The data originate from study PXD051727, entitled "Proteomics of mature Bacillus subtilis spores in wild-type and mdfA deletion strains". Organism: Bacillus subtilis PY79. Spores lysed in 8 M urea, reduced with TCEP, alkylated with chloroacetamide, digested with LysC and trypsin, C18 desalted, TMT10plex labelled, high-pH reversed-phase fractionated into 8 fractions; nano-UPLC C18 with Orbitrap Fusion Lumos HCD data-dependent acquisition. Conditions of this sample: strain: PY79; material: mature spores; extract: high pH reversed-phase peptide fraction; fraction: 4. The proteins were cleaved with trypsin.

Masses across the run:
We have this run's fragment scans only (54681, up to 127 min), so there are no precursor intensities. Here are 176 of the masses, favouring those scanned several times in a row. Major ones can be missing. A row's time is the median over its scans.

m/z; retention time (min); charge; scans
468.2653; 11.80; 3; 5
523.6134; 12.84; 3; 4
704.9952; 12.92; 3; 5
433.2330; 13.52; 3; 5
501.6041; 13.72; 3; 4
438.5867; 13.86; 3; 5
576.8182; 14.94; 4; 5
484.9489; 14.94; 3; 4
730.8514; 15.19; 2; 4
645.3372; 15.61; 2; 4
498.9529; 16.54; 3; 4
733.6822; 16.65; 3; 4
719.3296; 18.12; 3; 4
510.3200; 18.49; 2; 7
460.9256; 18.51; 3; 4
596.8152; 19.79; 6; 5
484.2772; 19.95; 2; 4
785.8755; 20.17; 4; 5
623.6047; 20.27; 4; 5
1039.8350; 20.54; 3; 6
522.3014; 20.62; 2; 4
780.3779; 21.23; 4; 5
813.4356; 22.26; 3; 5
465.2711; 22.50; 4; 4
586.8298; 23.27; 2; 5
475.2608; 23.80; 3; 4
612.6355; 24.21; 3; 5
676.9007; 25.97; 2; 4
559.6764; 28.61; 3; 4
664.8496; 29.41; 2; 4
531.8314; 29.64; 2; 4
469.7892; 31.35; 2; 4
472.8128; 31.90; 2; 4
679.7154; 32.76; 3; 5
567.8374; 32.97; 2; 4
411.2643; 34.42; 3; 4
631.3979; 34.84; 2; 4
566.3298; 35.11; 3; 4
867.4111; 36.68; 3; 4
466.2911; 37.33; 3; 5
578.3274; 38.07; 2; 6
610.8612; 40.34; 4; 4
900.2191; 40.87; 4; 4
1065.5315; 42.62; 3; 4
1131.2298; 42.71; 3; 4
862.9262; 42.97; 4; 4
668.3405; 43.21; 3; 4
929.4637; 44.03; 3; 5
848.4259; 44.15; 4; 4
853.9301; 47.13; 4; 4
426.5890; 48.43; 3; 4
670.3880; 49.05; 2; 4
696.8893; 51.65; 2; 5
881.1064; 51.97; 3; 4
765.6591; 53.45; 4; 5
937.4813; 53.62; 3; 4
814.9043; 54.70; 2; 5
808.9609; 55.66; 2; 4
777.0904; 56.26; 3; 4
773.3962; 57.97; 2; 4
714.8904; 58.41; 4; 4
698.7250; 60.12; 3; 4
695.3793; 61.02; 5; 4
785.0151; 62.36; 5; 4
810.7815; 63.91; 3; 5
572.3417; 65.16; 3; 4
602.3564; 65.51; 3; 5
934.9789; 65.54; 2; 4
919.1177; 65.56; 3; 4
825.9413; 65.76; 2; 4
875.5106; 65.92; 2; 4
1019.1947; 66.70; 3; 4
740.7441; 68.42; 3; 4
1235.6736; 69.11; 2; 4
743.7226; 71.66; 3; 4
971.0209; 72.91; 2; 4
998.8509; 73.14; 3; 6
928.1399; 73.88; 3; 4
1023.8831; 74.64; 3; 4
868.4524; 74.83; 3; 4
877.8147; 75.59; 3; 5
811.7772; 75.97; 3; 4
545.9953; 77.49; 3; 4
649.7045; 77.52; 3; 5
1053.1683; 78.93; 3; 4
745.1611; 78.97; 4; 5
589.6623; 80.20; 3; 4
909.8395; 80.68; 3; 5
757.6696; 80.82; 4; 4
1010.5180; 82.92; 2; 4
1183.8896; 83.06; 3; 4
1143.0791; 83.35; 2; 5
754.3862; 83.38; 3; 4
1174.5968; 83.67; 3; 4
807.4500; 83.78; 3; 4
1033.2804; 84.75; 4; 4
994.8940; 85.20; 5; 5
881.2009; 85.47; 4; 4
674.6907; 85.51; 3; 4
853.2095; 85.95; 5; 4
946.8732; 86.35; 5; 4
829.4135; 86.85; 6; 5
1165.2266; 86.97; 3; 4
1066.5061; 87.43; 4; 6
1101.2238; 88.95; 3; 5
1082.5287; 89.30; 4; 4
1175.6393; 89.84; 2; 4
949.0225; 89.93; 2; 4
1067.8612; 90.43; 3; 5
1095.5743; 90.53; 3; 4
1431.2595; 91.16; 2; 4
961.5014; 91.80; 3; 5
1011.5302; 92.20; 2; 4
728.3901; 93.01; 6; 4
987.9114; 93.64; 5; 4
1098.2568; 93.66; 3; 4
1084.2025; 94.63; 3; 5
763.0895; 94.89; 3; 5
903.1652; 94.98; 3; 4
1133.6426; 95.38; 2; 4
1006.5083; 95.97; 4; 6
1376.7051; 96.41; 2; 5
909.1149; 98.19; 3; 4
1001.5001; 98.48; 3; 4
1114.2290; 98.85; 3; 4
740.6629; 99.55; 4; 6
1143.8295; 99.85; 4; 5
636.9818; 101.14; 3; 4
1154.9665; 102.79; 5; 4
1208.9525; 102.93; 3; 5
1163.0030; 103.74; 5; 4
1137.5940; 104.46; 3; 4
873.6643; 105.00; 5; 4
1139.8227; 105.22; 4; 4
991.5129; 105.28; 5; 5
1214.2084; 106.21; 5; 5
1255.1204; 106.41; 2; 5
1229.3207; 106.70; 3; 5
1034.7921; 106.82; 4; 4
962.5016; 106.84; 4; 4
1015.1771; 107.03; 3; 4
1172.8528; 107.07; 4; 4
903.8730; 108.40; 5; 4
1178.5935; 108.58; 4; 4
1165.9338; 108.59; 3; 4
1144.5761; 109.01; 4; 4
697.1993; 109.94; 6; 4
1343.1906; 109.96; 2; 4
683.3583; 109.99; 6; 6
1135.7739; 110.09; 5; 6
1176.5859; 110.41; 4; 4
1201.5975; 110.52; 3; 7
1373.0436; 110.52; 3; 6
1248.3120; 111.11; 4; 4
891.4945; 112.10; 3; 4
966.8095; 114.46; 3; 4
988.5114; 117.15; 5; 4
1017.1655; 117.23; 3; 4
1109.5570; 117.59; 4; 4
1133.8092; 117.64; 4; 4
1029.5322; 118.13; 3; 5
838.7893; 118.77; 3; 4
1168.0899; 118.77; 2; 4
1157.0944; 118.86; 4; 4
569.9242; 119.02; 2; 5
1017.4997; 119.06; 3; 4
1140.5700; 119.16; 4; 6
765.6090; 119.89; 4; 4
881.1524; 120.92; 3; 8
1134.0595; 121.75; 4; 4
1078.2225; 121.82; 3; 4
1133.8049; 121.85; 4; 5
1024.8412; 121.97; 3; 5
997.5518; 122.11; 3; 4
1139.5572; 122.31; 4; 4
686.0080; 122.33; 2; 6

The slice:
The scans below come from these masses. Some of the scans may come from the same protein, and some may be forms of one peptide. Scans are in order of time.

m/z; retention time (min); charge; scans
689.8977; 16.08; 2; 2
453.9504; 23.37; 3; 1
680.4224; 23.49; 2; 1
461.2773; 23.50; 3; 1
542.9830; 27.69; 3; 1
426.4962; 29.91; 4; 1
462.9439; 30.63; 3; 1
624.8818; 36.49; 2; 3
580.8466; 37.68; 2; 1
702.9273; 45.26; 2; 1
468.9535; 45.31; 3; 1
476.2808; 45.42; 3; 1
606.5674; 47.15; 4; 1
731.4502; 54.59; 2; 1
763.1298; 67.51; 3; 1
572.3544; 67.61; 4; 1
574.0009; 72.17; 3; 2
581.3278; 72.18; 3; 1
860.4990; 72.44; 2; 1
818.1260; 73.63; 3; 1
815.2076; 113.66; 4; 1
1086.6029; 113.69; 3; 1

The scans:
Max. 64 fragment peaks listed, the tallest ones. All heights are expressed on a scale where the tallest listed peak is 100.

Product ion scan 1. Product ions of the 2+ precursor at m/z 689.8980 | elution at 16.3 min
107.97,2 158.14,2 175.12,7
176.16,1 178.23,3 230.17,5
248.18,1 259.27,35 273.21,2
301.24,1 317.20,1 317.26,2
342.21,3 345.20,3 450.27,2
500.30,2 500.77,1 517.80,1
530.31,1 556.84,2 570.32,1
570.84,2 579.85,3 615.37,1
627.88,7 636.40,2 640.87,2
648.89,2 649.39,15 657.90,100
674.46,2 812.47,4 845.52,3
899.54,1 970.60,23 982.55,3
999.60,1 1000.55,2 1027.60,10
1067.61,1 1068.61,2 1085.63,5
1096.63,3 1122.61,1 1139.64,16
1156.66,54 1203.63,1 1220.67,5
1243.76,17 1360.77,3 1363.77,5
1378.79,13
Interpretation: [TMT6plex]-DK[TMT6plex]M[Oxidation]NQLR (prob. 0.90)
Interpreted peaks: y1 175.12, whole tag 230.17, a1 317.20, b1 345.20, y6^2 517.80, y4 530.31, prec-64^2 657.90, a2 674.46, b4-64 899.54, y6-64 970.60, b5-64 1027.60, prec 1378.79

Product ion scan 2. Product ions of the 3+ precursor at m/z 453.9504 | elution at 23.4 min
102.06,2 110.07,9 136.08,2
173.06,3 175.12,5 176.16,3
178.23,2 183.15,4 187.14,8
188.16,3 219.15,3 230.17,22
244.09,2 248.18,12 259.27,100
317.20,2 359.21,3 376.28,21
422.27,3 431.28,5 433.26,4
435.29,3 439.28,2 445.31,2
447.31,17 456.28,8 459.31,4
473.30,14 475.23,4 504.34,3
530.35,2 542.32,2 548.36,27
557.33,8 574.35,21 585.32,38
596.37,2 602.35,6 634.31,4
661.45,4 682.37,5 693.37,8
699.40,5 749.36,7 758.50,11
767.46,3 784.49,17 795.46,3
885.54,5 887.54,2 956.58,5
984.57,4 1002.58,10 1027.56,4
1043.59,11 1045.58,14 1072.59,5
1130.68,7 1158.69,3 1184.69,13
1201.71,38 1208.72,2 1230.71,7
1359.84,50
Interpretation: [TMT6plex]-SREPITAK[TMT6plex] (prob. 0.99)
Interpreted peaks: imm. E 102.06, whole tag 230.17, b1 317.20, y1 376.28, a2 445.31, y2 447.31, b2-17 456.28, b2 473.30, y3-18 530.35, y3 548.36, a3 574.35, b3-17 585.32, b3 602.35, y4 661.45, b4-17 682.37, b4 699.40, y5 758.50, b5-17 795.46, y6 887.54, a7 956.58, b7 984.57, prec 1359.84

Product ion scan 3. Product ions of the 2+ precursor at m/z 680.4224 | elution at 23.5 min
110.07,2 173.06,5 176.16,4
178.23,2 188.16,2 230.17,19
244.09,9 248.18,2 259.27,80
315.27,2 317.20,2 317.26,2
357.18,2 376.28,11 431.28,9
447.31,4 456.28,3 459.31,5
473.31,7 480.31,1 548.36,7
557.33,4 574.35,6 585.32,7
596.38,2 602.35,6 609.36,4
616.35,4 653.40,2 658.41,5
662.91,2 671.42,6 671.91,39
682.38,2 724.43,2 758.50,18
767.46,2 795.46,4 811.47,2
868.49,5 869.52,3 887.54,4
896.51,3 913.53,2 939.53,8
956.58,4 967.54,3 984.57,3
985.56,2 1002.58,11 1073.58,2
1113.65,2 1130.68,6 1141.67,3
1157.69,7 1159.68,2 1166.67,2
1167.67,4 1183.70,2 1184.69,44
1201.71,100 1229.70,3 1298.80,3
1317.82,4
The same neutral mass as scan 2, at another charge and at about the same time. Shared peaks include that scan's b2, b3, b7, y1, y2, y3, y5 and y6.
Interpretation: [TMT6plex]-SREPITAK[TMT6plex] (prob. 0.99)
Interpreted peaks: whole tag 230.17, b1 317.20, y1 376.28, y2 447.31, b2-17 456.28, b2 473.31, y3 548.36, a3 574.35, b3-17 585.32, b3 602.35, prec-18^2 671.42, prec-17^2 671.91, b4-17 682.38, y5 758.50, b5-17 795.46, y6 887.54, b6-17 896.51, b6 913.53, a7 956.58, b7-17 967.54, b7 984.57

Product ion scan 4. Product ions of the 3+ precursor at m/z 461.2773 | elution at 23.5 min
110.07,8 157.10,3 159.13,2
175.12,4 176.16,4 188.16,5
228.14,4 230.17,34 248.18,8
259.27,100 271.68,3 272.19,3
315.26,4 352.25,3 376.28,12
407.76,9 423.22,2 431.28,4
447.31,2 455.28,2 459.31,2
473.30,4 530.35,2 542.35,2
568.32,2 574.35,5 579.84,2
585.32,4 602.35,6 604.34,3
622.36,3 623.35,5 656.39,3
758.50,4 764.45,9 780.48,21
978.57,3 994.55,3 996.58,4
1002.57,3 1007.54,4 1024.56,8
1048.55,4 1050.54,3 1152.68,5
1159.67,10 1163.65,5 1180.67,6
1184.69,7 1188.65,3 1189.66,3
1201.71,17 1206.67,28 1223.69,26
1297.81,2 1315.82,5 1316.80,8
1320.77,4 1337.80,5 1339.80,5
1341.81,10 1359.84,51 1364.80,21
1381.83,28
Interpretation: [TMT6plex]-SREPITAK[TMT6plex] plus a sodium ion in place of a proton (+21.982 Da), site not determined (prob. 0.40) or other (prob. 0.60)
Interpreted peaks: whole tag 230.17, y1 376.28, y2 447.31, prec-18^3 455.28, b2 473.30, y3-18 530.35, y5 758.50, prec 1381.83

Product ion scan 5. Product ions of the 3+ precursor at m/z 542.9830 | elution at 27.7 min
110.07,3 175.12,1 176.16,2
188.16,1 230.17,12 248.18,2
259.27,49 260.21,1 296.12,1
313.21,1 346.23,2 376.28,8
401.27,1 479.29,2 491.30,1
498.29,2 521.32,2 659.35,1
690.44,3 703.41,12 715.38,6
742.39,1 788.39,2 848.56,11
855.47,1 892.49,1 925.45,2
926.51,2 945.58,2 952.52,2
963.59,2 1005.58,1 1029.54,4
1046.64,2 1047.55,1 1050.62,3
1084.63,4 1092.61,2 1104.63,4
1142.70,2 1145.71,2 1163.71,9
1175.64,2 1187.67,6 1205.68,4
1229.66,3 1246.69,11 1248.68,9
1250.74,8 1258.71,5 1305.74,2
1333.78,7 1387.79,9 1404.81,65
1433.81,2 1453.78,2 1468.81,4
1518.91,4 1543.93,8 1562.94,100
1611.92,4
Interpretation: [TMT6plex]-M[Oxidation]SLSDK[TMT6plex]DK[TMT6plex] (prob. 0.90)
Interpreted peaks: whole tag 230.17, y1 376.28, y2 491.30, b5-64 715.38, y3 848.56, y4-18 945.58, y4 963.59, y5 1050.62, y6-18 1145.71, y6 1163.71, b7-64 1187.67, y7 1250.74

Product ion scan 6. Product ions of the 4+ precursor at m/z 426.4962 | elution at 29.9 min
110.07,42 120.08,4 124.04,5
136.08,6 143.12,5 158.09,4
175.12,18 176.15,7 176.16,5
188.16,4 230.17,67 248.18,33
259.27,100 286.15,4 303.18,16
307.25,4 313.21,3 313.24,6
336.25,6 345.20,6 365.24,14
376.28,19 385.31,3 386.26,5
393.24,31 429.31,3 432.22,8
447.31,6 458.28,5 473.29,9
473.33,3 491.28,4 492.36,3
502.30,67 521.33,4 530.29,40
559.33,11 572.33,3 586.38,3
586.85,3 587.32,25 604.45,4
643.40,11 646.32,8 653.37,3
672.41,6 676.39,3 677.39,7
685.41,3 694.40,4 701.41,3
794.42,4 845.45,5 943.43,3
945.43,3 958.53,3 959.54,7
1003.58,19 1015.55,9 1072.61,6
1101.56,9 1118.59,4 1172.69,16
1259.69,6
Interpretation: [TMT6plex]-YHGLK[TMT6plex]DVEQR (prob. 0.99)
Interpreted peaks: imm. H 110.07, imm. Y 136.08, y1-17 158.09, y1 175.12, whole tag 230.17, y2-17 286.15, y2 303.18, a1 365.24, b1 393.24, y3 432.22, internal K[TMT6plex]D 473.29, b2 530.29, internal LK[TMT6plex]D 586.38, b6^2 586.85, b3 587.32, internal GLK[TMT6plex]D 643.40, y5 646.32, internal K[TMT6plex]DVE 701.41, y6 1003.58, b6 1172.69

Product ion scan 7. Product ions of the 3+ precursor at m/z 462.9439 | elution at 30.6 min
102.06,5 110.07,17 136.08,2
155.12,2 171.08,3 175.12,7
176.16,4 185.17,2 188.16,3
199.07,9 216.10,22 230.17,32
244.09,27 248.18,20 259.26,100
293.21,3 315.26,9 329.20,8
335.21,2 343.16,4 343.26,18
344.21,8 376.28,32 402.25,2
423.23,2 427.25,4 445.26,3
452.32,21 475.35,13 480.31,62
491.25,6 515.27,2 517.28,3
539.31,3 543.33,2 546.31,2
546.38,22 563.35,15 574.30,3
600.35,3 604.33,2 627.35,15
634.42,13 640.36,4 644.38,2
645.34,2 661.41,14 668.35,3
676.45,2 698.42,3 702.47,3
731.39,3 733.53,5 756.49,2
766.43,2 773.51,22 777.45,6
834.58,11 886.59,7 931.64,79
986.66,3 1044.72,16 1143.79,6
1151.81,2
Interpretation: [TMT6plex]-IHM[Oxidation]VDAVK[TMT6plex] (prob. 0.99)
Interpreted peaks: imm. H 110.07, whole tag 230.17, a1 315.26, b1 343.26, y1 376.28, a2 452.32, y2 475.35, b2 480.31, y3 546.38, b3-64 563.35, b3 627.35, y4-17 644.38, y4 661.41, b5-64 777.45

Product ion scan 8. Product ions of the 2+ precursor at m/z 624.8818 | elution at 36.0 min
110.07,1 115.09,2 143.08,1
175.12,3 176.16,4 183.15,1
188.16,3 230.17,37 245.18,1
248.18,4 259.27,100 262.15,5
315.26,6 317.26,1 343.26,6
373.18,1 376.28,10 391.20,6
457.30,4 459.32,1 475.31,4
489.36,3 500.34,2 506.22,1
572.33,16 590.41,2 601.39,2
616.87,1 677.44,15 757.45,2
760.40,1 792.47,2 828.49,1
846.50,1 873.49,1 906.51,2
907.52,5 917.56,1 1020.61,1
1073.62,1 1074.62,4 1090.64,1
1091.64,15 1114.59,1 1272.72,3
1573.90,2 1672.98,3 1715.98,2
Interpretation: [TMT6plex]-INN[Deamidated]STIK[TMT6plex] (prob. 0.99)
Interpreted peaks: whole tag 230.17, a1 315.26, b1 343.26, y1 376.28, b2 457.30, y2 489.36, b3 572.33, y3 590.41, y4 677.44, b5 760.40, y5 792.47, b6 873.49, y6 906.51

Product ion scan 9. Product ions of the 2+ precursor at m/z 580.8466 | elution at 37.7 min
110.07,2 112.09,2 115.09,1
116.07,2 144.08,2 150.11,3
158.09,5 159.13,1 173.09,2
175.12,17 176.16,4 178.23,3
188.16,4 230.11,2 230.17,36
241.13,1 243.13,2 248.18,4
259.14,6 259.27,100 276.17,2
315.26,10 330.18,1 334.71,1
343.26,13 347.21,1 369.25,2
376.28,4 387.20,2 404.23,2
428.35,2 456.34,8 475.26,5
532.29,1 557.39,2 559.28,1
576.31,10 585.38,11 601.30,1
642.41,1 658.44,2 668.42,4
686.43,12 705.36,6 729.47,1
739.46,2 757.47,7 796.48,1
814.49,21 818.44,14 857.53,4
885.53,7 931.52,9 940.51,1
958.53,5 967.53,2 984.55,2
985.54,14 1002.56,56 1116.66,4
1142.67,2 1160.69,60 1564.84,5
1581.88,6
Interpretation: [TMT6plex]-LLETAGATR (prob. 0.99)
Interpreted peaks: imm. R-17 112.09, y1-17 158.09, y1 175.12, internal TAG 230.11, whole tag 230.17, y2-17 259.14, y2 276.17, a1 315.26, y3-17 330.18, b1 343.26, y3 347.21, y4-17 387.20, y4 404.23, a2 428.35, b2 456.34, y5 475.26, a3 557.39, y6-17 559.28, y6 576.31, b3 585.38, a4 658.44, b4-18 668.42, b4 686.43, y7 705.36, a5 729.47, b5-18 739.46, b5 757.47, b6-18 796.48, b6 814.49, y8 818.44, a7 857.53, b7 885.53, prec 1160.69

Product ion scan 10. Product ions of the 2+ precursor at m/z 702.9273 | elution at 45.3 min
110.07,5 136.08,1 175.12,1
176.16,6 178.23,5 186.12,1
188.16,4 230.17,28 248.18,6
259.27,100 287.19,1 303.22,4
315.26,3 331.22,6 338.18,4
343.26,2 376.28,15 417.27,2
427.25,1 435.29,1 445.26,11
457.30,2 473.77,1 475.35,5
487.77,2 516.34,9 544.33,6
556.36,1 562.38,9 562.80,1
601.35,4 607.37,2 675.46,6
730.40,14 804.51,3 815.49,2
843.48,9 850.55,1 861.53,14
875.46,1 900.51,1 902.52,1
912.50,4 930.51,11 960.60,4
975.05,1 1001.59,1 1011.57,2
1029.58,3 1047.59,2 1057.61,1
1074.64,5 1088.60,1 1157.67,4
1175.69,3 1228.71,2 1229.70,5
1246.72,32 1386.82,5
Interpretation: [TMT6plex]-TNVGELSVK[TMT6plex] (prob. 0.99)
Interpreted peaks: whole tag 230.17, a1 303.22, b1 331.22, y1 376.28, a2 417.27, b2-18 427.25, b2 445.26, y2 475.35, a3 516.34, b3 544.33, y3 562.38, b4 601.35, y4 675.46, b5 730.40, y5 804.51, a6 815.49, b6 843.48, y6 861.53, a7 902.52, b7-18 912.50, b7 930.51, y7 960.60, a8 1001.59, b8-18 1011.57, b8 1029.58, y8-17 1057.61, y8 1074.64

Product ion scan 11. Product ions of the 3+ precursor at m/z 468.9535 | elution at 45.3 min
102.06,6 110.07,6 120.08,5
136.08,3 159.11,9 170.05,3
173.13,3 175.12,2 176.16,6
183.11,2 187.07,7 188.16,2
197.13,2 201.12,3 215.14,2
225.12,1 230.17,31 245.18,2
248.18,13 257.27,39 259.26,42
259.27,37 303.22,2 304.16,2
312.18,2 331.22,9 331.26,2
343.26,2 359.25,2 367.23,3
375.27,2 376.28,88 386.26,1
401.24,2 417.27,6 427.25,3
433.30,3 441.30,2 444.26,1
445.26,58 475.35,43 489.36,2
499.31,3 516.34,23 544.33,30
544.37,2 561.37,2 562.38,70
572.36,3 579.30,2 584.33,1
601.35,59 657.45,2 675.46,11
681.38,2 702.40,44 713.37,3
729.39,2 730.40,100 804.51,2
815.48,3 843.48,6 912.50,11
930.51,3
The same neutral mass as scan 10, in a different charge state and at about the same time. The peaks in common include that scan's b5, b6, b7, y1, y2, y3, y4 and y5.
Interpretation: [TMT6plex]-TNVGELSVK[TMT6plex] (prob. 0.99)
Interpreted peaks: imm. E 102.06, internal LS-28 173.13, internal LS-18 183.11, internal GE 187.07, internal LS 201.12, whole tag 230.17, a1 303.22, b1 331.22, y1-17 359.25, y1 376.28, a2 417.27, b2-18 427.25, b2 445.26, y2 475.35, a3 516.34, b3 544.33, y3-18 544.37, y3 562.38, b4-17 584.33, b4 601.35, y4-18 657.45, y4 675.46, a5 702.40, b5-17 713.37, b5 730.40, y5 804.51, a6 815.48, b6 843.48, b7-18 912.50, b7 930.51

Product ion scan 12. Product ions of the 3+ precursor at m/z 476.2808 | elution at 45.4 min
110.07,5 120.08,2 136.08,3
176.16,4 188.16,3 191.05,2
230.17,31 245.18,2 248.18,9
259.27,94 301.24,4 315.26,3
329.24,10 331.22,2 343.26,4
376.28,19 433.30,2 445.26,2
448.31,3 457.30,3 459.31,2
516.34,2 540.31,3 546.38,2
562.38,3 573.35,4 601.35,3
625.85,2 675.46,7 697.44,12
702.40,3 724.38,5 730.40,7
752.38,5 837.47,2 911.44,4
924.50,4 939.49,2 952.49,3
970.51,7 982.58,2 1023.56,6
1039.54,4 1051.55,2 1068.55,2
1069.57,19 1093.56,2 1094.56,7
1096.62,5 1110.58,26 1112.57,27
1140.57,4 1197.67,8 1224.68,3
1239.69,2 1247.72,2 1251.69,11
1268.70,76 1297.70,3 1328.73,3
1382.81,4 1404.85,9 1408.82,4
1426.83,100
Interpretation: [TMT6plex]-TNVGELSVK[TMT6plex] plus a sodium ion in place of a proton (+21.982 Da), site not determined (prob. 0.40) or other (prob. 0.60)
Interpreted peaks: whole tag 230.17, b1 331.22, y1 376.28, b2 445.26, a3 516.34, y3 562.38, b4 601.35, y4 675.46, a5 724.38, b5 752.38, a7 924.50, b7 952.49, y7 982.58, y8 1096.62, prec 1426.83

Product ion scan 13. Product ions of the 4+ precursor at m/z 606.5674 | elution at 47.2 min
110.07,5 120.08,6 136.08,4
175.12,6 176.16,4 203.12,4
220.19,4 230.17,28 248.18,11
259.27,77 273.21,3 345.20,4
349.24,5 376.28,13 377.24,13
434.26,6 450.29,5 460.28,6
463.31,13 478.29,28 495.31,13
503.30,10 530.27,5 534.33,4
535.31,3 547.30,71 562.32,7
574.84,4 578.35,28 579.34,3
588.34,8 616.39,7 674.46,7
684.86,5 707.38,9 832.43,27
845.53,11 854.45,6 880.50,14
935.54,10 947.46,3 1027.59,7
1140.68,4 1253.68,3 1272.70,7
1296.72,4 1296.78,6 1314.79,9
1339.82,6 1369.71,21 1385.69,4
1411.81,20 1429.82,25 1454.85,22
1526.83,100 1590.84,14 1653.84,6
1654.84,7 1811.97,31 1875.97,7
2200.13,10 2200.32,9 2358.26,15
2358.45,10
Interpretation: [TMT6plex]-DK[TMT6plex]M[Oxidation]NQLRDN[Deamidated]GIDPFGAR selected as M+1 (prob. 0.70) or other (prob. 0.30)
Interpreted peaks: imm. F 120.08, y1 175.12, whole tag 230.17, b1 345.20, y5-17 530.27, y5 547.30, a2 674.46, y8 832.43, y9 947.46, b5-64 1027.59, b6-64 1140.68, b7-64 1296.78, b8-64 1411.81, b9-64 1526.83, b9 1590.84, b12-64 1811.97, b12 1875.97

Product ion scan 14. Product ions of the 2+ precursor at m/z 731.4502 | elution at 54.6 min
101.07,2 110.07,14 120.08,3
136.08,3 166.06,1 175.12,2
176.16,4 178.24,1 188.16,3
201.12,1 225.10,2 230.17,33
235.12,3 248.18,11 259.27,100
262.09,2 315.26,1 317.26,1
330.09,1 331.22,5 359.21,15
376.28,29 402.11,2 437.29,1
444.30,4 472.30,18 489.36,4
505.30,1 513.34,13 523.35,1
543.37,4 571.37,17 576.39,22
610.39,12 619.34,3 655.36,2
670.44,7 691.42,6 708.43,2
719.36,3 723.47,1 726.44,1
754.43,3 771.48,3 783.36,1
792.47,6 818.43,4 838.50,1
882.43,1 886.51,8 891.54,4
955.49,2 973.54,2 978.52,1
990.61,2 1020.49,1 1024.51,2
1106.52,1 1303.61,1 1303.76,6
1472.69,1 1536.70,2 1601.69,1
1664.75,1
Interpretation: [TMT6plex]-ELVVTN[Deamidated]SIK[TMT6plex] (prob. 0.99)
Interpreted peaks: whole tag 230.17, a1 331.22, b1 359.21, y1 376.28, a2 444.30, b2 472.30, y2 489.36, a3 543.37, b3 571.37, y3 576.39, b4 670.44, y4 691.42, b5 771.48, y5 792.47, b6 886.51, y6 891.54, b7 973.54, y7 990.61

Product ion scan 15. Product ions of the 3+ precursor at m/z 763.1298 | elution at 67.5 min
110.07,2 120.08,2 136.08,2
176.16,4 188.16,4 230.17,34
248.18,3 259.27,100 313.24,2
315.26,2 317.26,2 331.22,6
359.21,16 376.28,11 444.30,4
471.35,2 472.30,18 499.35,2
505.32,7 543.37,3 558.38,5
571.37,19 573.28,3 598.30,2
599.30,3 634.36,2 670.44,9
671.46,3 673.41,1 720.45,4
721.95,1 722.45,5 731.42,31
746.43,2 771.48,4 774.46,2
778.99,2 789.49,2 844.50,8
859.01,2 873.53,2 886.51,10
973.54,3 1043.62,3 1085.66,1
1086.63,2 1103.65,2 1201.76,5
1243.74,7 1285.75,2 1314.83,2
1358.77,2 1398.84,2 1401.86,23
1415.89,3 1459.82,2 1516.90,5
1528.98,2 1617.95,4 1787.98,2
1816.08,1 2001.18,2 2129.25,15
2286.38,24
Relative to scan 14, this peptide measures about 825.48 Da heavier. Shared peaks include that scan's b1, b2, b3, b4, b5, b6, b7 and y1. Moved by the same mass: scan 14's y2 to 1314.83 (y7 here), y4 to 1516.90 (y9 here), y5 to 1617.95 (y10 here), y7 to 1816.08 (y12 here).
Interpretation: [TMT6plex]-ELVVTN[Deamidated]SIK[TMT6plex]LPEEK[TMT6plex] (prob. 0.99)
Interpreted peaks: whole tag 230.17, a1 331.22, b1 359.21, y1 376.28, a2 444.30, internal IK[TMT6plex] 471.35, b2 472.30, y2 505.32, a3 543.37, internal SIK[TMT6plex] 558.38, b3 571.37, y3 634.36, b4 670.44, internal SIK[TMT6plex]L 671.46, internal N[Deamidated]SIK[TMT6plex] 673.41, b9^2 722.45, y4 731.42, b5 771.48, b10^2 778.99, y5 844.50, y11^2 859.01, b6 886.51, b7 973.54, b8 1086.63, y6 1201.76, y7 1314.83, y9 1516.90, y10 1617.95, y12 1816.08

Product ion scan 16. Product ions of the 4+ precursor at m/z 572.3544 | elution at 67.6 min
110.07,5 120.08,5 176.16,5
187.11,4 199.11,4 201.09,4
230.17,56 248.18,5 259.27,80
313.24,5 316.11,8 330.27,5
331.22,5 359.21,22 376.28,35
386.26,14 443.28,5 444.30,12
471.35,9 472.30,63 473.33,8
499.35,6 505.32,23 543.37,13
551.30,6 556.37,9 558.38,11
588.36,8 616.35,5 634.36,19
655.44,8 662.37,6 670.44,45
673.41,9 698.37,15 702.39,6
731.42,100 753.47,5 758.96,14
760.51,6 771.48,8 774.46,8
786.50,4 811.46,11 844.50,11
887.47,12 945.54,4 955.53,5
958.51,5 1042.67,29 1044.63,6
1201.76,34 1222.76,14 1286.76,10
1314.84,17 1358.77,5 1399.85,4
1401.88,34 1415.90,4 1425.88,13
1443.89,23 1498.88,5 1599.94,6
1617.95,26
Relative to scan 15, the neutral mass is about 0.98 Da lighter. Shared peaks include that scan's b5, y1, y2, y3, y4, y5, y6 and y7.
Interpretation: [TMT6plex]-ELVVTNSIK[TMT6plex]LPEEK[TMT6plex] (prob. 0.99)
Interpreted peaks: whole tag 230.17, a1 331.22, b1 359.21, y1 376.28, a2 444.30, internal IK[TMT6plex] 471.35, b2 472.30, y2 505.32, a3 543.37, internal SIK[TMT6plex] 558.38, y3-18 616.35, y3 634.36, b4 670.44, y4 731.42, b5-18 753.47, b5 771.48, y5 844.50, b7-17 955.53, y6 1201.76, y7 1314.84, y8 1401.88, b9-17 1425.88, y9-17 1498.88, y10-17 1599.94

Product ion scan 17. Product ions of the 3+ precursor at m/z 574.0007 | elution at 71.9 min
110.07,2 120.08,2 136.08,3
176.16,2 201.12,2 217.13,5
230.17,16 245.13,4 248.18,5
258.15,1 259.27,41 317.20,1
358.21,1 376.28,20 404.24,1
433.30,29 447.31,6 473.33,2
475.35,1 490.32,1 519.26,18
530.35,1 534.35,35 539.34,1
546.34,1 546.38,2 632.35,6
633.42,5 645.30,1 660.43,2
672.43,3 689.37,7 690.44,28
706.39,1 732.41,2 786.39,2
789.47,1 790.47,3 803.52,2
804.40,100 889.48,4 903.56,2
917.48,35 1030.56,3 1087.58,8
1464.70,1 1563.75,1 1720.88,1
Interpretation: [TMT6plex]-SSDLGDLIGVTGK[TMT6plex] (prob. 0.99)
Interpreted peaks: internal VT 201.12, whole tag 230.17, internal GVT 258.15, b1 317.20, y1 376.28, b2 404.24, y2 433.30, b3 519.26, y3 534.35, b4 632.35, y4 633.42, y5-18 672.43, b5 689.37, y5 690.44, b6-18 786.39, y6 803.52, b6 804.40, a7 889.48, b7 917.48, b8 1030.56, b9 1087.58

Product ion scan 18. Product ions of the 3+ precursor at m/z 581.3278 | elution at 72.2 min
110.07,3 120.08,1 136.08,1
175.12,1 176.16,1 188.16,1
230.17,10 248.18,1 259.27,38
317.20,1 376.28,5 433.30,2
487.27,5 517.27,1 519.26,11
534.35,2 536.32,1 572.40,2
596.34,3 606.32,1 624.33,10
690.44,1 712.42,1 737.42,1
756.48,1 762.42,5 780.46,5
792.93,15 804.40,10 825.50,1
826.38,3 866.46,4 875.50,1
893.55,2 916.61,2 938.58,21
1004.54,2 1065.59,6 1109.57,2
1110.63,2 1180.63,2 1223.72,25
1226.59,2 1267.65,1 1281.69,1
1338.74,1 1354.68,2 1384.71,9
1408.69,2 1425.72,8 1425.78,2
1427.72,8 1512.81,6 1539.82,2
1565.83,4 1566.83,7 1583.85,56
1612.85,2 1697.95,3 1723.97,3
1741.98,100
Interpretation: [TMT6plex]-SSDLGDLIGVTGK[TMT6plex] with a sodium ion in place of a proton (+21.982 Da) (unlocalised) (prob. 0.40) or other (prob. 0.60)
Interpreted peaks: whole tag 230.17, b1 317.20, y1 376.28, y2 433.30, b3 519.26, y3 534.35, y5 690.44, b6 826.38, y7 916.61, b9 1109.57, y9 1110.63, y10 1223.72, y11 1338.74, y12 1425.78, prec 1741.98

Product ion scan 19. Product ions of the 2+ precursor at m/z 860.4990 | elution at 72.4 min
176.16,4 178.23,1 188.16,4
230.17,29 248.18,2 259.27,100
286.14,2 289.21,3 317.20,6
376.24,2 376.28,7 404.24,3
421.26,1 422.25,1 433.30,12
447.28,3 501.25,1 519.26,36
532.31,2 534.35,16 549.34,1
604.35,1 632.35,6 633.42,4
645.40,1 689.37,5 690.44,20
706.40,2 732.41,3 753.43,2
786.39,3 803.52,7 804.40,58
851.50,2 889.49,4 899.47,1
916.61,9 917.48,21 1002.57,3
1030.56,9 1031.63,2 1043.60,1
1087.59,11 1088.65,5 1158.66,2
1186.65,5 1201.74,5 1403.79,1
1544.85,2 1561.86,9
Same neutral mass as scan 17, at another charge. Recurring here: scan 17's b8, b9, y1, y2, y3, y4, y5 and y6.
Interpretation: [TMT6plex]-SSDLGDLIGVTGK[TMT6plex] (prob. 0.99)
Interpreted peaks: whole tag 230.17, internal DLG 286.14, a1 289.21, b1 317.20, a2 376.24, y1 376.28, b2 404.24, y2 433.30, b3-18 501.25, b3 519.26, y3 534.35, a4 604.35, b4 632.35, y4 633.42, b5 689.37, y5 690.44, b6-18 786.39, y6 803.52, b6 804.40, prec-18^2 851.50, a7 889.49, b7-18 899.47, y7 916.61, b7 917.48, a8 1002.57, b8 1030.56, y8 1031.63, b9 1087.59, y9 1088.65, a10 1158.66, b10 1186.65, y10 1201.74, y12 1403.79

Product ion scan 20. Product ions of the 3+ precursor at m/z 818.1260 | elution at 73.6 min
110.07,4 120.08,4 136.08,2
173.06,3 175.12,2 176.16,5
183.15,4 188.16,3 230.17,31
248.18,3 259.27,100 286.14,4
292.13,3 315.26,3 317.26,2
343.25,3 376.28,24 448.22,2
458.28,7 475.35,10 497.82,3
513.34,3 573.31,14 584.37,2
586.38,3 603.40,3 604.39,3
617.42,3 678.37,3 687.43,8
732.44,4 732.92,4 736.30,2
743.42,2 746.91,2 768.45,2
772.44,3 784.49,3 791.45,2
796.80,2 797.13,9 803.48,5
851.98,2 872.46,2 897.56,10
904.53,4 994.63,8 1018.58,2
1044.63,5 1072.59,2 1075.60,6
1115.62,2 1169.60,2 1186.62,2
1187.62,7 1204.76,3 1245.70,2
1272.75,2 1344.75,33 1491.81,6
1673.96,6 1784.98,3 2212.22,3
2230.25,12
Interpretation: [TMT6plex]-IDDLGEK[TMT6plex]DFPIM[Oxidation]EVK[TMT6plex] (prob. 0.99)
Interpreted peaks: imm. F 120.08, whole tag 230.17, internal DLG 286.14, a1 315.26, b1 343.25, y1 376.28, b2 458.28, y2 475.35, b3 573.31, y3-18 586.38, y3 604.39, y4-64 687.43, b5 743.42, prec-64^3 796.80, b6 872.46, y6-64 897.56, y7-64 1044.63, b8 1344.75, b9 1491.81, b12-64 1784.98

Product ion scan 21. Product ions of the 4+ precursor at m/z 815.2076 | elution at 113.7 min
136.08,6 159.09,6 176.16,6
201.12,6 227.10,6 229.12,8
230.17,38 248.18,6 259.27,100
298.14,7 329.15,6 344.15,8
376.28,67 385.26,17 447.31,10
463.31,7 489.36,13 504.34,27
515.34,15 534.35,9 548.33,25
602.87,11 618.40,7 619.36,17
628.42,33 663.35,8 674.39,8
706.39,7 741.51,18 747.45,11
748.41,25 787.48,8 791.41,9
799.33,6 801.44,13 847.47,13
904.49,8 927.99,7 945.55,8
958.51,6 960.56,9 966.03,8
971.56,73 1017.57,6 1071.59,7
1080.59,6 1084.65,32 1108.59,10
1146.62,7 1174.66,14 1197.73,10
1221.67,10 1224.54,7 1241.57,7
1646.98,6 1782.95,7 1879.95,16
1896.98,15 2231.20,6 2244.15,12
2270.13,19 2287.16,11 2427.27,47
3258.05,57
Interpretation: [TMT6plex]-TAILIDDIIDTAGTITLAAN[Deamidated]ALVEN[Deamidated]GAK[TMT6plex] (prob. 0.95)
Interpreted peaks: whole tag 230.17, internal AAN[Deamidated]A 329.15, internal IDD 344.15, y1 376.28, y2 447.31, y3 504.34, b3 515.34, y4 619.36, b4 628.42, b5 741.51, y5 748.41, y6 847.47, y7 960.56, b7 971.56, b8 1084.65, y9 1146.62, b9 1197.73

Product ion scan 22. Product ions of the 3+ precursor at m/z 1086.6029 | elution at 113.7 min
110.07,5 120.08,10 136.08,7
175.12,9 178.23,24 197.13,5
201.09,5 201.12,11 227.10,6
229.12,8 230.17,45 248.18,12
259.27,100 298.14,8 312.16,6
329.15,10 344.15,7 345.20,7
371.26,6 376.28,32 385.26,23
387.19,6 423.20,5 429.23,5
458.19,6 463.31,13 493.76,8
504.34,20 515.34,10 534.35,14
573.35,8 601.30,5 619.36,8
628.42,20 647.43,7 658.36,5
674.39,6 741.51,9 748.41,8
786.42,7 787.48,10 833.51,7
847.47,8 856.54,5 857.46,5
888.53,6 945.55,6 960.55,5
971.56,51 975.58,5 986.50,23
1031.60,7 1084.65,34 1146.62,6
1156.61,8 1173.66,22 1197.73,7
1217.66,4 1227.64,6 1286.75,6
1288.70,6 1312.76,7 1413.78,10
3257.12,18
The same neutral mass as scan 21, in a different charge state and at about the same time. Recurring here: that scan's b9, y1, y3, y4, y5, y6, y7 and y9.
Interpretation: [TMT6plex]-TAILIDDIIDTAGTITLAAN[Deamidated]ALVEN[Deamidated]GAK[TMT6plex] (prob. 0.99)
Interpreted peaks: whole tag 230.17, internal AAN[Deamidated]A 329.15, internal IDD 344.15, y1 376.28, y3 504.34, b3 515.34, y4 619.36, b4 628.42, b5 741.51, y5 748.41, y6 847.47, b6 856.54, y7 960.55, b7 971.56, y8 1031.60, b8 1084.65, y9 1146.62, b9 1197.73, y10 1217.66, y11 1288.70, b10 1312.76

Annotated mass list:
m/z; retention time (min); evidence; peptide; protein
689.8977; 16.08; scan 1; [TMT6plex]-DK[TMT6plex]M[Oxidation]NQLR; lysS
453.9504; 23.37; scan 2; [TMT6plex]-SREPITAK[TMT6plex]; prs
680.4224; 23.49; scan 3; [TMT6plex]-SREPITAK[TMT6plex]; prs
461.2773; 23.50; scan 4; [TMT6plex]-SREPITAK[TMT6plex] with a sodium ion in place of a proton (+21.982 Da) (unlocalised) (only a guess); prs, if the peptide is right
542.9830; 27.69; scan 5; [TMT6plex]-M[Oxidation]SLSDK[TMT6plex]DK[TMT6plex]; sapB
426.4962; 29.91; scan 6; [TMT6plex]-YHGLK[TMT6plex]DVEQR; lysS
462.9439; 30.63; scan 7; [TMT6plex]-IHM[Oxidation]VDAVK[TMT6plex]; lysS
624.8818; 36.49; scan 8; [TMT6plex]-INN[Deamidated]STIK[TMT6plex]; prs
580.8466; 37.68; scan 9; [TMT6plex]-LLETAGATR; prs
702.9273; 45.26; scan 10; [TMT6plex]-TNVGELSVK[TMT6plex]; lysS
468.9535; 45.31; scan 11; [TMT6plex]-TNVGELSVK[TMT6plex]; lysS
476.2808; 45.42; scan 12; [TMT6plex]-TNVGELSVK[TMT6plex] and a sodium ion in place of a proton (+21.982 Da), position not fixed by the fragments (only a guess); lysS, if the peptide is right
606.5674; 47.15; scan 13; [TMT6plex]-DK[TMT6plex]M[Oxidation]NQLRDN[Deamidated]GIDPFGAR selected as M+1 (uncertain); lysS, if the peptide is right
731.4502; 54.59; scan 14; [TMT6plex]-ELVVTN[Deamidated]SIK[TMT6plex]; prs
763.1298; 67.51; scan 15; [TMT6plex]-ELVVTN[Deamidated]SIK[TMT6plex]LPEEK[TMT6plex]; prs
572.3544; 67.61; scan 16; [TMT6plex]-ELVVTNSIK[TMT6plex]LPEEK[TMT6plex]; prs
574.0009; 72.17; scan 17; [TMT6plex]-SSDLGDLIGVTGK[TMT6plex]; lysS
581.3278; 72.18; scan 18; [TMT6plex]-SSDLGDLIGVTGK[TMT6plex], carrying a sodium ion in place of a proton (+21.982 Da) at an undetermined site (only a guess); lysS, if the peptide is right
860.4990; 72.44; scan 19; [TMT6plex]-SSDLGDLIGVTGK[TMT6plex]; lysS
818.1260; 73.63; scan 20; [TMT6plex]-IDDLGEK[TMT6plex]DFPIM[Oxidation]EVK[TMT6plex]; sapB
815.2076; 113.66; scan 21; [TMT6plex]-TAILIDDIIDTAGTITLAAN[Deamidated]ALVEN[Deamidated]GAK[TMT6plex]; prs
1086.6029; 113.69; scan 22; [TMT6plex]-TAILIDDIIDTAGTITLAAN[Deamidated]ALVEN[Deamidated]GAK[TMT6plex]; prs

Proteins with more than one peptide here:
- Scans 1, 6, 7, 10, 11, 17 and 19: 5 peptides of Lysine--tRNA ligase (lysS, P37477). These scans cover residues 20-26, 111-123, 127-135, 153-162 and 323-330 of its 499 residues. Scans 12, 13 and 18 may belong here too.
- Scans 2, 3, 8, 9, 14, 15, 16, 21 and 22: 6 peptides of Ribose-phosphate pyrophosphokinase (prs, P14193). These scans cover residues 109-116, 121-129, 219-246 and 265-285 of its 317 residues. Scan 4 may belong here too.
- Scans 5 and 20: 2 peptides of Protein SapB (sapB, Q45514). These scans cover residues 161-168 and 188-202 of its 232 residues.